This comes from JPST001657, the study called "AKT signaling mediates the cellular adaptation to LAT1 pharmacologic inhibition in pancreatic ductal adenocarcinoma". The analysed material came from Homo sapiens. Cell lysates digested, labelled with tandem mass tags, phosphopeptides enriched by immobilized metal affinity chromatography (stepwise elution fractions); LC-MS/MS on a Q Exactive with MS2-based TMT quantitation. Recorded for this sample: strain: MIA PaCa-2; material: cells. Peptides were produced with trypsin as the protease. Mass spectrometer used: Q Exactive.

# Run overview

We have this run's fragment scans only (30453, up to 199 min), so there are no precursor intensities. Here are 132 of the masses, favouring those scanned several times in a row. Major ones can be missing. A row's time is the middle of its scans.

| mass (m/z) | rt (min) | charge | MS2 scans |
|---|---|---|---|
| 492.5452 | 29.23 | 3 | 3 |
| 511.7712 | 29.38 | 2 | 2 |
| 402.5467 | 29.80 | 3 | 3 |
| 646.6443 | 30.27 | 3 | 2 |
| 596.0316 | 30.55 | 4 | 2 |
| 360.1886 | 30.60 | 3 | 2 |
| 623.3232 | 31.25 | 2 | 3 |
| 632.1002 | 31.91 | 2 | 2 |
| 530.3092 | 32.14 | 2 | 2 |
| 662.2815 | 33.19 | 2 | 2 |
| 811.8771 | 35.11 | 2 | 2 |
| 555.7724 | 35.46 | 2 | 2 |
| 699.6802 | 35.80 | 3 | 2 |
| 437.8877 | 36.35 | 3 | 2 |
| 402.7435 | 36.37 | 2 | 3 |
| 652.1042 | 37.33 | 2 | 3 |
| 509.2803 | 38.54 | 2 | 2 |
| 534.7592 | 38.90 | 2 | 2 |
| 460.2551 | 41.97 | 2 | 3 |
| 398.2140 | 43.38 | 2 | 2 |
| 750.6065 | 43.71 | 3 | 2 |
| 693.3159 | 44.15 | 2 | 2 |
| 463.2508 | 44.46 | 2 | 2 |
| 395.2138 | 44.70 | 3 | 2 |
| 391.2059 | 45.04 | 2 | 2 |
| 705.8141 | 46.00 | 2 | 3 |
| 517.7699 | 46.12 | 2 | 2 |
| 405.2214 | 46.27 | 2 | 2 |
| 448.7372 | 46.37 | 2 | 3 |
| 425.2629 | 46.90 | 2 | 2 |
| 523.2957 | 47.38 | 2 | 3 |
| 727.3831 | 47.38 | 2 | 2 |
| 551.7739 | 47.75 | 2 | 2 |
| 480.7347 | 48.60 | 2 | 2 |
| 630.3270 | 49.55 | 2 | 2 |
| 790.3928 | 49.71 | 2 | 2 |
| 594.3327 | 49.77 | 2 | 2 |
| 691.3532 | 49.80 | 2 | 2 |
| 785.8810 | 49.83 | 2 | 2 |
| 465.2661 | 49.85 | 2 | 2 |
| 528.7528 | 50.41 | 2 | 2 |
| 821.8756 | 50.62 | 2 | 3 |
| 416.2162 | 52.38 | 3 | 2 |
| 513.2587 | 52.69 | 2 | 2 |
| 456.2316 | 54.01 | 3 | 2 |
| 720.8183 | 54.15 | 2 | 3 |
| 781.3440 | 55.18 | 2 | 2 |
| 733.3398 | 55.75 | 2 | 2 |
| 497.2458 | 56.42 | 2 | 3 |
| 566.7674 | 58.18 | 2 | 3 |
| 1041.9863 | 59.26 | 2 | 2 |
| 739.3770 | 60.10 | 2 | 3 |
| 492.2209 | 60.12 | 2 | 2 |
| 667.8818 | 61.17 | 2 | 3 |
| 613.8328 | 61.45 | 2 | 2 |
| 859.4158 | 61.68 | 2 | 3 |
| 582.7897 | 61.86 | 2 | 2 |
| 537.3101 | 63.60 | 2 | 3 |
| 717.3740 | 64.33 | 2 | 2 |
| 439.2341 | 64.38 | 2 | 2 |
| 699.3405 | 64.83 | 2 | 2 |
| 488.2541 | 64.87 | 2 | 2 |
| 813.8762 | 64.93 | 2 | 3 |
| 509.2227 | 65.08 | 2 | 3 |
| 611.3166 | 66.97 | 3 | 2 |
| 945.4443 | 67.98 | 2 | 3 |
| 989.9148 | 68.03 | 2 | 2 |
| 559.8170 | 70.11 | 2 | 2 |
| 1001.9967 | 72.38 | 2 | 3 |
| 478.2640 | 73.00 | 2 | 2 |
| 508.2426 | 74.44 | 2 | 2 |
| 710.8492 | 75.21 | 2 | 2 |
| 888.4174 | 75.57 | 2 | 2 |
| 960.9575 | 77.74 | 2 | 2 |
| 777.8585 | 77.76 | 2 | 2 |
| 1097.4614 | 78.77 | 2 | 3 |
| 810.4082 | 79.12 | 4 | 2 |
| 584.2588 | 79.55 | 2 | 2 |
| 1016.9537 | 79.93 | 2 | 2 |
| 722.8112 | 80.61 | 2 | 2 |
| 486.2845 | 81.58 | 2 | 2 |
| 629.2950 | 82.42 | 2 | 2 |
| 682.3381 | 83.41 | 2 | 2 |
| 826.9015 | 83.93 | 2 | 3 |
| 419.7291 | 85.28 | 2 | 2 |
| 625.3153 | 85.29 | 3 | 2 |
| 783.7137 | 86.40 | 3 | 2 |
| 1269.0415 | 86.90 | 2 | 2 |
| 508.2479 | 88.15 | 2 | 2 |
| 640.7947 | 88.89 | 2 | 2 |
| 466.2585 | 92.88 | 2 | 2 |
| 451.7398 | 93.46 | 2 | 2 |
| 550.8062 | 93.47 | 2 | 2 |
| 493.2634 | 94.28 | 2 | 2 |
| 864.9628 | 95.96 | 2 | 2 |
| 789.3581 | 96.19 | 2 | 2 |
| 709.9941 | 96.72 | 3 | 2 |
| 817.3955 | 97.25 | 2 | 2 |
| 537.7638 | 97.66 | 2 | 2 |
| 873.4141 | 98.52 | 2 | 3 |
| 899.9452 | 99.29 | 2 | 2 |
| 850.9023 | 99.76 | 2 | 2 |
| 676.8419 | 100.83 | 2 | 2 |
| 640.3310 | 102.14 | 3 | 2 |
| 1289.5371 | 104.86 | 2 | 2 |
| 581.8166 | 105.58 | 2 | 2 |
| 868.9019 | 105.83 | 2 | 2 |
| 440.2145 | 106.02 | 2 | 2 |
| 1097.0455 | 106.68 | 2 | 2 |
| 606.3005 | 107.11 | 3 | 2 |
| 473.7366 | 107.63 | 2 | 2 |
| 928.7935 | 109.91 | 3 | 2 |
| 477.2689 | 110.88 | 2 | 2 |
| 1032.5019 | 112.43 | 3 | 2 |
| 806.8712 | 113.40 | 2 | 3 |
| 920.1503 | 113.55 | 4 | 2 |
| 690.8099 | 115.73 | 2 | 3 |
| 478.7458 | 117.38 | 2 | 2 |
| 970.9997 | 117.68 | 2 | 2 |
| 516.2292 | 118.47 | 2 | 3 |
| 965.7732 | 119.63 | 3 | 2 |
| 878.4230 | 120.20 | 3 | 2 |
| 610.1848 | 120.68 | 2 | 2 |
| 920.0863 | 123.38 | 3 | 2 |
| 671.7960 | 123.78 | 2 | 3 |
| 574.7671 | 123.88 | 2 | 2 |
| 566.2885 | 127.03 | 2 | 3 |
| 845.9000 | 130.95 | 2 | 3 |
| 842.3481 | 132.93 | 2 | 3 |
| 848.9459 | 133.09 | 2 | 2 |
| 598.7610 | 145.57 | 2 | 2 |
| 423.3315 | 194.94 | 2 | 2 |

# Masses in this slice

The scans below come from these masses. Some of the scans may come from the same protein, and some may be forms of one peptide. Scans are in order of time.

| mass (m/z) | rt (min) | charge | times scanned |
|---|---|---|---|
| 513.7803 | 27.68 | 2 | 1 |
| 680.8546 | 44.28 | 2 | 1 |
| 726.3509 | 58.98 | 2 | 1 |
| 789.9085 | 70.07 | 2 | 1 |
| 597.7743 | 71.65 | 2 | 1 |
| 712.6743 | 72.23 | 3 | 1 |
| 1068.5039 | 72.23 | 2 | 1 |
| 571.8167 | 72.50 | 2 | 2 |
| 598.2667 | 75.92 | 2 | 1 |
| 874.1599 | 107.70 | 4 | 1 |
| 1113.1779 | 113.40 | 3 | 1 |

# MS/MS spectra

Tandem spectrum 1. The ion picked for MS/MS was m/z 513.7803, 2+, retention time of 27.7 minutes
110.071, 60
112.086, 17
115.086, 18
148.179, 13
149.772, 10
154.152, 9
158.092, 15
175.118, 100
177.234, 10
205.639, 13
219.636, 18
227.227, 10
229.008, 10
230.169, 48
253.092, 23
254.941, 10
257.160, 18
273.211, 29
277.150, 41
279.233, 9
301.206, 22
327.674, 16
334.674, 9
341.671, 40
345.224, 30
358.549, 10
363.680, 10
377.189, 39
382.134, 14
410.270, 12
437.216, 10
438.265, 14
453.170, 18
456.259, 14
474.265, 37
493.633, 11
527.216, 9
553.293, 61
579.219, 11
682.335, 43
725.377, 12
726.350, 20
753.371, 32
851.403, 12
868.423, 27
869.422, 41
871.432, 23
Fragment assignments: y1 +R = 175.118, y3 +AV = 345.224, y4 +E = 474.265, y6 +HD = 726.350, y6^2+ = 363.680, b1 +(+229.16)-A = 301.206, b2 +H = 438.265, b3 +D = 553.293, b4 +E = 682.335, b4^2+ = 341.671, b5 +A = 753.371, b5^2+ = 377.189, y1-NH3 = 158.092, y2-NH3 = 257.160, y4-H2O = 456.259, a1 = 273.211, a2 = 410.270, a5 = 725.377, int(HD) = 253.092, int(HDE) = 382.134, int(HDEA) = 453.170, imm(H) = 110.071, imm(R-NH3) = 112.086, intact tag = 230.169
Call: (+229.16)-AHDEAVR (confident)
From: Pescadillo homolog (PES1, O00541)

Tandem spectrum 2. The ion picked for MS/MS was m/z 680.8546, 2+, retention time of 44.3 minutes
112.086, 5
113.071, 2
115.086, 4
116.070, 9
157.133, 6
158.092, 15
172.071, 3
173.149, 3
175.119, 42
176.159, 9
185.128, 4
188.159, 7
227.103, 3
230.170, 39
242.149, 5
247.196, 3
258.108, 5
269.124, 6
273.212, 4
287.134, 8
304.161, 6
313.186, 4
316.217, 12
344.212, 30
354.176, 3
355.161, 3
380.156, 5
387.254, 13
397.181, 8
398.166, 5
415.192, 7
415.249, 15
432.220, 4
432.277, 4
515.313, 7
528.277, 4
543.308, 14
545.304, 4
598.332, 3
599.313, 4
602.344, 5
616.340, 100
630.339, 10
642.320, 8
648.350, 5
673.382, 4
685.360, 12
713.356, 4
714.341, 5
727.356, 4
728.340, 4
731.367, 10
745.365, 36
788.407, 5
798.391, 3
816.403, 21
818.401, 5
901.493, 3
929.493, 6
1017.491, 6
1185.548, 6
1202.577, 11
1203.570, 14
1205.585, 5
Fragment assignments: y1 +R = 175.119, y2 +E = 304.161, y3 +Q = 432.220, y4 +L = 545.304, y5 +A = 616.340, y6 +N(+0.98) = 731.367, y7 +S = 818.401, y9 +AQ = 1017.491, b1 +(+229.16)-N = 344.212, b2 +A = 415.249, b3 +Q = 543.308, b4 +S = 630.339, b5 +N(+0.98) = 745.365, b6 +A = 816.403, b7 +L = 929.493, y1-NH3 = 158.092, y2-NH3 = 287.134, y3-NH3 = 415.192, y4-NH3 = 528.277, y5-H2O = 598.332, y5-NH3 = 599.313, y6-H2O = 713.356, y6-NH3 = 714.341, b5-H2O = 727.356, b5-NH3 = 728.340, b6-H2O = 798.391, a1 = 316.217, a2 = 387.254, a3 = 515.313, a4 = 602.344, a6 = 788.407, a7 = 901.493, int(AL-CO) = 157.133, int(AL) = 185.128, int(LQ) = 242.149, int(QE) = 258.108, int(ALQ) = 313.186, imm(R-NH3) = 112.086, intact tag = 230.170
Call: (+229.16)-NAQSN(+0.98)ALQER (confident)
From: Cation-independent mannose-6-phosphate receptor (IGF2R, P11717)

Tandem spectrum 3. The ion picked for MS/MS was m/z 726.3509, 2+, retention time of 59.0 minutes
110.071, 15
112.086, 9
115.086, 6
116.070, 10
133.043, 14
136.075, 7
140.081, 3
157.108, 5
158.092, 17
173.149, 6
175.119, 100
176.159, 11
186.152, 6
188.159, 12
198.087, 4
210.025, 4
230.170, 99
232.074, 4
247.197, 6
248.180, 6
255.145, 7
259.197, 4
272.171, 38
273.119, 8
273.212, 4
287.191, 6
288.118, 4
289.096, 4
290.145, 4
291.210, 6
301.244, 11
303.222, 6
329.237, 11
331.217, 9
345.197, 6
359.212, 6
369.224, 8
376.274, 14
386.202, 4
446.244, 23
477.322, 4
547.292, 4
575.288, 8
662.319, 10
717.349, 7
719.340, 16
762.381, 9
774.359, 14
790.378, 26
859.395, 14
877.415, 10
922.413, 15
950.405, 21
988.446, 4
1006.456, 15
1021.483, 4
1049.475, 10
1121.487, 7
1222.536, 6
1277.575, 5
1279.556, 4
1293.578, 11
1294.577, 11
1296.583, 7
Fragment assignments: y1 +R = 175.119, y2 +D = 290.145, y8 = 877.415, y9 +E = 1006.456, y10 +D = 1121.487, b1 +(+229.16)-T = 331.217, b2 +D = 446.244, b3 +E = 575.288, b4 +S = 662.319, b5 +G = 719.340, b6 +A = 790.378, b7 +C(+57.02) = 950.405, b8 +V = 1049.475, b10 +ID = 1277.575, y1-H2O = 157.108, y1-NH3 = 158.092, y2-NH3 = 273.119, y3-NH3 = 386.202, y9-H2O = 988.446, a1 = 303.222, a3 = 547.292, a6 = 762.381, a7 = 922.413, a8 = 1021.483, prec-H2O^2+ = 717.349, int(AC(+57.02)) = 232.074, int(GAC(+57.02)) = 289.096, imm(R-NH3) = 112.086, imm(C(cam)) = 133.043, intact tag = 230.170
Call: (+229.16)-TDESGAC(+57.02)VIDR (confident)
From: BTB/POZ domain-containing protein KCTD18 (KCTD18, Q6PI47)

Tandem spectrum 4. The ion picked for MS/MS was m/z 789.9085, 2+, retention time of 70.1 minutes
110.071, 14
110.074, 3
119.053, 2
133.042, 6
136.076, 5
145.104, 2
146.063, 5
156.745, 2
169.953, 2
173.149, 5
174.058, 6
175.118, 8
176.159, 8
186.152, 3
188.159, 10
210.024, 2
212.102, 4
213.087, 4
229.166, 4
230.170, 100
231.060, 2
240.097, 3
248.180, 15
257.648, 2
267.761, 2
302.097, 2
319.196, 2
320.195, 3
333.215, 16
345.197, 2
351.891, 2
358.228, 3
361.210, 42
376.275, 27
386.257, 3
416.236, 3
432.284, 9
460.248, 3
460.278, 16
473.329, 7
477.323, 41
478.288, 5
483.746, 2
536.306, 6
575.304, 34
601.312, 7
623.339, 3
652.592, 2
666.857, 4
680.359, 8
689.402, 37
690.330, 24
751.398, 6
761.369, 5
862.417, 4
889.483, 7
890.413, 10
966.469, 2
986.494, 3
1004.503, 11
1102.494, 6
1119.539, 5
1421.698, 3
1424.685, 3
Fragment assignments: y1 +K(+229.16) = 376.275, y2 +T = 477.323, y4 +PD = 689.402, y6 +AE = 889.483, y7 +D = 1004.503, y8 +N(+0.98) = 1119.539, b1 +(+229.16)-M = 361.210, b2 +V = 460.278, b3 +N(+0.98) = 575.304, b4 +D = 690.330, b5 +A = 761.369, b6 +E = 890.413, b8 +PD = 1102.494, y7-H2O = 986.494, a1 = 333.215, a2 = 432.284, a6 = 862.417, int(PD) = 213.087, int(N(+0.98)D) = 231.060, int(N(+0.98)DA) = 302.097, intact tag = 230.170
Call: (+229.16)-MVN(+0.98)DAEPDTK(+229.16) (confident)
From: ATP-dependent RNA helicase DDX18 (DDX18, Q9NVP1)

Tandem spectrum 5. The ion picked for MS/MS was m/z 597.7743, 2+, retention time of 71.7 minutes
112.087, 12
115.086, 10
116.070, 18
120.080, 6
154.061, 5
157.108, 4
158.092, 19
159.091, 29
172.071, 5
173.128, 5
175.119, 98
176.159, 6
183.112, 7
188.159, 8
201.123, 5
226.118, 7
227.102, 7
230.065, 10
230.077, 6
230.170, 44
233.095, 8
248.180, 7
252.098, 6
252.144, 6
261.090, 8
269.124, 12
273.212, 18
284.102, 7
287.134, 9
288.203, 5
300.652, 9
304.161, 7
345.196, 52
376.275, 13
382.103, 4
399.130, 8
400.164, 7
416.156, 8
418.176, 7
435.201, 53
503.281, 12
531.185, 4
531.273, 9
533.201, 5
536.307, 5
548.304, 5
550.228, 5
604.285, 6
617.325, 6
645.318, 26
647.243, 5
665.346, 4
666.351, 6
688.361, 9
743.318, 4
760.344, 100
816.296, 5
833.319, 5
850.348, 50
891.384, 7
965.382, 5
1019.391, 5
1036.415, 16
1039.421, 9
Fragment assignments: y1 +R = 175.119, y2 +E = 304.161, y3 +M = 435.201, y4 +D = 550.228, y6 +WN = 850.348, b1 +(+229.16)-D = 345.196, b2 +W = 531.273, b3 +N = 645.318, b4 +D = 760.344, b5 +M = 891.384, y1-H2O = 157.108, y1-NH3 = 158.092, y2-NH3 = 287.134, y3-NH3 = 418.176, y4-NH3 = 533.201, y5-NH3 = 647.243, y6-NH3 = 833.319, b4-NH3 = 743.318, a2 = 503.281, a3 = 617.325, int(ND) = 230.077, int(ME-CO) = 233.095, int(ME) = 261.090, int(WND) = 416.156, imm(R-NH3) = 112.087, imm(W) = 159.091, intact tag = 230.170
Call: (+229.16)-DWNDMER (confident)
From: Alpha-centractin (ACTR1A, P61163) (or a close relative)

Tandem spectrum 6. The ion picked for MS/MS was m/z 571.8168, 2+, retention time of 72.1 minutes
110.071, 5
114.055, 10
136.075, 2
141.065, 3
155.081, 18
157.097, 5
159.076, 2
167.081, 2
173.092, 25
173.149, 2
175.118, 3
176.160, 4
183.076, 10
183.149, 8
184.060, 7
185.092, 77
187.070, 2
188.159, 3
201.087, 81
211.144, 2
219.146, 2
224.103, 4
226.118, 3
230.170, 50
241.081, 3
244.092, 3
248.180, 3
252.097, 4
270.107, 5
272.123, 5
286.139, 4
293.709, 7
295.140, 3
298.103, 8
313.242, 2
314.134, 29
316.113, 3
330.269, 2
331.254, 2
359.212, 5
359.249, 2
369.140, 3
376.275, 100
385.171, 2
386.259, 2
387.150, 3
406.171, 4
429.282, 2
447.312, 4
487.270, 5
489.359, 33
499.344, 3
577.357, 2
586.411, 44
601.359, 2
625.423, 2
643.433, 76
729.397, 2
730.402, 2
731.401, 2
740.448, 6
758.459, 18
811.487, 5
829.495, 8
Fragment assignments: y1 +K(+229.16) = 376.275, y2 +L = 489.359, y3 +P = 586.411, y4 +G = 643.433, y5 +D = 758.459, y6 +A = 829.495, b1 +(+42.01)-A = 114.055, b2 +A = 185.092, b3 +E = 314.134, b4 +A = 385.171, y1-NH3 = 359.249, y4-H2O = 625.423, y5-H2O = 740.448, y6-H2O = 811.487, b2-H2O = 167.081, a2 = 157.097, a3 = 286.139, int(GP) = 155.081, int(AD-CO) = 159.076, int(AE-CO) = 173.092, int(AE-H2O) = 183.076, int(PL-CO) = 183.149, int(AD) = 187.070, int(AE) = 201.087, int(PL) = 211.144, int(ADG) = 244.092, int(DGP) = 270.107, int(AEA) = 272.123, int(EAD-H2O) = 298.103, int(EAD) = 316.113, int(AEAD) = 387.150, intact tag = 230.170
Call: (+42.01)-AAEADGPLK(+229.16) (confident)
From: Mannose-P-dolichol utilization defect 1 protein (MPDU1, O75352)

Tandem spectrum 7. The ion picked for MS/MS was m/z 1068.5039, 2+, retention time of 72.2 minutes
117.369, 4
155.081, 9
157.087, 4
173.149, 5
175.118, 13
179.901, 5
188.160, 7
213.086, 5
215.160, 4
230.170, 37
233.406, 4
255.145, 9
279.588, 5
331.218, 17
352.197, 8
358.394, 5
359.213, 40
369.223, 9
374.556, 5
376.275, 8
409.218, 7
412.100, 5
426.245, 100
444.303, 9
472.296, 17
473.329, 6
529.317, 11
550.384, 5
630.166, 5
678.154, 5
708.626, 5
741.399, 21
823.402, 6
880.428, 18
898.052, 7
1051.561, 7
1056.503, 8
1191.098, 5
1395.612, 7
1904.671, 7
Fragment assignments: y1 +R = 175.118, y3 +PP = 369.223, y4 +G = 426.245, y9 = 823.402, y10 +G = 880.428, y15 = 1395.612, b1 +(+229.16)-E = 359.213, b2 +L = 472.296, b3 +G = 529.317, b5 +PD = 741.399, b8 +GEE = 1056.503, y2-NH3 = 255.145, y3-NH3 = 352.197, y4-NH3 = 409.218, a1 = 331.218, a2 = 444.303, int(GP) = 155.081, int(PD) = 213.086, intact tag = 230.170
Call: (+229.16)-ELGPDGEEAEGPGAGDGPPR (confident)
From: Negative elongation factor E (NELFE, P18615)

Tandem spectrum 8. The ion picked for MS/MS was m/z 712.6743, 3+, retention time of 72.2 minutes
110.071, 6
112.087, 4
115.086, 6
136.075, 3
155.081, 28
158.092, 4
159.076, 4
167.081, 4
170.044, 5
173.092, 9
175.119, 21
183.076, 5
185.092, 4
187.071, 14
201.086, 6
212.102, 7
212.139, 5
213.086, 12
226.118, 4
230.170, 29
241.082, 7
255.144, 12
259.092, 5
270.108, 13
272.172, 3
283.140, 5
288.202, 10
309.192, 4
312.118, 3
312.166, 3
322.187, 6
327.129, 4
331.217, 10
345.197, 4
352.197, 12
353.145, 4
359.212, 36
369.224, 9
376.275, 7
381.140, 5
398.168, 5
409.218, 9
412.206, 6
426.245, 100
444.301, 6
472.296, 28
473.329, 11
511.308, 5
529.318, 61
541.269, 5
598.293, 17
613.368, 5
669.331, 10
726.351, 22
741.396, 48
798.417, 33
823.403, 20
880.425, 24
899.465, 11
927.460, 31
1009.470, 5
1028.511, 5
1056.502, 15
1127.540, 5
The same neutral mass as scan 7, at another charge and at about the same time. Shared peaks include that scan's b3, b5, b8, y1, y3, y4, y9 and y10.
Fragment assignments: y1 +R = 175.119, y2 +P = 272.172, y3 +P = 369.224, y4 +G = 426.245, y5 +D = 541.269, y6 +G = 598.293, y7 +A = 669.331, y8 +G = 726.351, y9 +P = 823.403, y9^2+ = 412.206, y10 +G = 880.425, y11 +E = 1009.470, b1 +(+229.16)-E = 359.212, b2 +L = 472.296, b3 +G = 529.318, b5 +PD = 741.396, b6 +G = 798.417, b7 +E = 927.460, b8 +E = 1056.502, b9 +A = 1127.540, y1-NH3 = 158.092, y2-NH3 = 255.144, y3-NH3 = 352.197, y4-NH3 = 409.218, b3-H2O = 511.308, a1 = 331.217, a2 = 444.301, a7 = 899.465, a8 = 1028.511, int(GP) = 155.081, int(GE-CO) = 159.076, int(EA-CO) = 173.092, int(EA-H2O) = 183.076, int(PD-CO) = 185.092, int(GE) = 187.071, int(EA) = 201.086, int(GPG) = 212.102, int(PD) = 213.086, int(PGA) = 226.118, int(EE-H2O) = 241.082, int(EE) = 259.092, int(GPD) = 270.108, int(GPGA) = 283.140, int(GPDG) = 327.129, int(PGAGD) = 398.168, imm(R-NH3) = 112.087, intact tag = 230.170
Call: (+229.16)-ELGPDGEEAEGPGAGDGPPR (confident)
From: Negative elongation factor E (NELFE, P18615)

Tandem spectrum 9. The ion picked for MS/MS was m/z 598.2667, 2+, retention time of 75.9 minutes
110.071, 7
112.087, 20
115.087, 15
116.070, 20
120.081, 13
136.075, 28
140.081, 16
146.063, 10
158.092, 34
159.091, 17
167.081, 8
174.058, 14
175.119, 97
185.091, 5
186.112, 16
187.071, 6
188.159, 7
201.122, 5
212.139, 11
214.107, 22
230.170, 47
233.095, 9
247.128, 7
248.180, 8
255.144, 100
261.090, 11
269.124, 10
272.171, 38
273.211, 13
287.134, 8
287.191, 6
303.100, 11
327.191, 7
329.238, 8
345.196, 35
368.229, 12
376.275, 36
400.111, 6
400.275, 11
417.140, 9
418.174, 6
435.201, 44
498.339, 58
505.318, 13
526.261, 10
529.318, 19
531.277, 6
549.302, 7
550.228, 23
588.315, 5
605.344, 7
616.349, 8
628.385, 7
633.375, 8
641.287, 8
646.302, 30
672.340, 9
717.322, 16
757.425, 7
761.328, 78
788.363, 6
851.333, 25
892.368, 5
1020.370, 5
Against scan 5, this peptide measures about 0.98 Da heavier. Shared peaks include that scan's b1, b2, y1, y3 and y4. Shifted by that mass: that scan's b3 to 646.302, b4 to 761.328, b5 to 892.368, y6 to 851.333.
Fragment assignments: y1 +R = 175.119, y3 +ME = 435.201, y4 +D = 550.228, y6 +WN(+0.98) = 851.333, b1 +(+229.16)-D = 345.196, b2 +W = 531.277, b3 +N(+0.98) = 646.302, b4 +D = 761.328, b5 +M = 892.368, y1-NH3 = 158.092, y2-NH3 = 287.134, y3-NH3 = 418.174, int(WN(+0.98)D) = 417.140, imm(R-NH3) = 112.087, imm(W) = 159.091, intact tag = 230.170
Call: (+229.16)-DWN(+0.98)DMER (confident)
From: Alpha-centractin (ACTR1A, P61163) (or a close relative)

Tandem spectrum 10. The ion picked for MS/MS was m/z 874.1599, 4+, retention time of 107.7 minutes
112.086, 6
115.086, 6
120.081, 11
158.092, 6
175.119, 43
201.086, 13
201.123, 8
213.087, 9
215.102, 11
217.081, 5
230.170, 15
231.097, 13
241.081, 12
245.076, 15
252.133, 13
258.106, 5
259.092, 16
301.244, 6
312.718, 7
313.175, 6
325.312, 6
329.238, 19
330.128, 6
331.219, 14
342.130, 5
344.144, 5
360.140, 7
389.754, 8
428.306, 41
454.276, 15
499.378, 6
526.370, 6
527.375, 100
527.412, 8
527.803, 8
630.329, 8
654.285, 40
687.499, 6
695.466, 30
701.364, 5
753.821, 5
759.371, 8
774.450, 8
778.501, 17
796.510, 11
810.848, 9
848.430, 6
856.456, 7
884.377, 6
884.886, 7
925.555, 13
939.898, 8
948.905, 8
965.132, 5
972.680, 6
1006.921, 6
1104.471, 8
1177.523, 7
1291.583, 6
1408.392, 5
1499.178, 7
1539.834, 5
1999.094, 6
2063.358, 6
Fragment assignments: y1 +R = 175.119, y2 +R = 331.219, y11^2+ = 654.285, y14^2+ +PTD = 810.848, y15^2+ +F = 884.377, y16^2+ +E = 948.905, b1 +(+229.16)-V = 329.238, b2 +V = 428.306, b3 +V = 527.375, b5 +PA = 695.466, b6 +T = 796.510, b7 +E = 925.555, y1-NH3 = 158.092, y9-NH3 = 1104.471, y16-H2O^2+ = 939.898, b6-H2O = 778.501, a1 = 301.244, a3 = 499.378, int(EA) = 201.086, int(TE-H2O) = 213.087, int(VD) = 215.102, int(TD) = 217.081, int(TE) = 231.097, int(EE-H2O) = 241.081, int(DE) = 245.076, int(QE) = 258.106, int(EE) = 259.092, int(EEA) = 330.128, int(TEE-H2O) = 342.130, int(EVD) = 344.144, int(TEE) = 360.140, imm(R-NH3) = 112.086, imm(F) = 120.081, intact tag = 230.170, y15^2+ iso1 = 884.886
Call: (+229.16)-VVVPATEEEAEVDEFPTDGEMSAQEEDRR (probable)
From: Pescadillo homolog (PES1, O00541)

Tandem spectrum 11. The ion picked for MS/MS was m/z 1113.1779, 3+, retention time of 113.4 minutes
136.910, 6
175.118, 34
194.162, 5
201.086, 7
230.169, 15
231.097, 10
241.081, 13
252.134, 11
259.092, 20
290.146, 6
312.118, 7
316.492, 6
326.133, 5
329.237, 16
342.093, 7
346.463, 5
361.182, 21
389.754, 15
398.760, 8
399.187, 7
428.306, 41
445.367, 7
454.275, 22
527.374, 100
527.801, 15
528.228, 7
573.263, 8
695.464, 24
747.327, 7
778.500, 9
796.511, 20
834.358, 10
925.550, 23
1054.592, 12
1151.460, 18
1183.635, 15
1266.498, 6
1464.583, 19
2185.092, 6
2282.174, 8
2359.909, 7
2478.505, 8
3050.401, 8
Against scan 10, this peptide measures about 156.10 Da lighter. Shared peaks include scan 10's b1, b2, b3, b5, b6, b7 and y1.
Fragment assignments: y1 +R = 175.118, y2 +D = 290.146, y6 = 747.327, y7 +S = 834.358, y10 +GEM = 1151.460, y11 +D = 1266.498, y13 +PT = 1464.583, b1 +(+229.16)-V = 329.237, b2 +V = 428.306, b3 +V = 527.374, b5 +PA = 695.464, b6 +T = 796.511, b7 +E = 925.550, b8 +E = 1054.592, b9 +E = 1183.635, b6-H2O = 778.500, int(EA) = 201.086, int(TE) = 231.097, int(EE-H2O) = 241.081, int(EE) = 259.092, int(PATE) = 399.187, int(PATEE) = 528.228, intact tag = 230.169
Call: (+229.16)-VVVPATEEEAEVDEFPTDGEMSAQEEDR (confident)
From: Pescadillo homolog (PES1, O00541)

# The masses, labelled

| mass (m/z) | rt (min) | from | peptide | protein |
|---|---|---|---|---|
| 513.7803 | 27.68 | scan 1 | (+229.16)-AHDEAVR | PES1 |
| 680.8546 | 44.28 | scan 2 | (+229.16)-NAQSN(+0.98)ALQER | IGF2R |
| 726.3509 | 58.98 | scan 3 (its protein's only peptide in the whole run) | (+229.16)-TDESGAC(+57.02)VIDR | KCTD18 (rests on one peptide) |
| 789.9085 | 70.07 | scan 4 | (+229.16)-MVN(+0.98)DAEPDTK(+229.16) | DDX18 |
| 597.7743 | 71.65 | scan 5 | (+229.16)-DWNDMER | ACTR1A (or a close relative) |
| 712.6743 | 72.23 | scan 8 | (+229.16)-ELGPDGEEAEGPGAGDGPPR | NELFE |
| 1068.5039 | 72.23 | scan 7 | (+229.16)-ELGPDGEEAEGPGAGDGPPR | NELFE |
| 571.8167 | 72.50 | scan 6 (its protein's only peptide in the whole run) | (+42.01)-AAEADGPLK(+229.16) | MPDU1 (rests on one peptide) |
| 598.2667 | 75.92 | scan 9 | (+229.16)-DWN(+0.98)DMER | ACTR1A (or a close relative) |
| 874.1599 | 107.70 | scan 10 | (+229.16)-VVVPATEEEAEVDEFPTDGEMSAQEEDRR | PES1 |
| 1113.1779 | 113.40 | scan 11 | (+229.16)-VVVPATEEEAEVDEFPTDGEMSAQEEDR | PES1 |

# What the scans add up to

- Scans 1, 10 and 11: 3 peptides of Pescadillo homolog (PES1, O00541). These scans cover residues 286-314 and 571-577 of its 588 residues.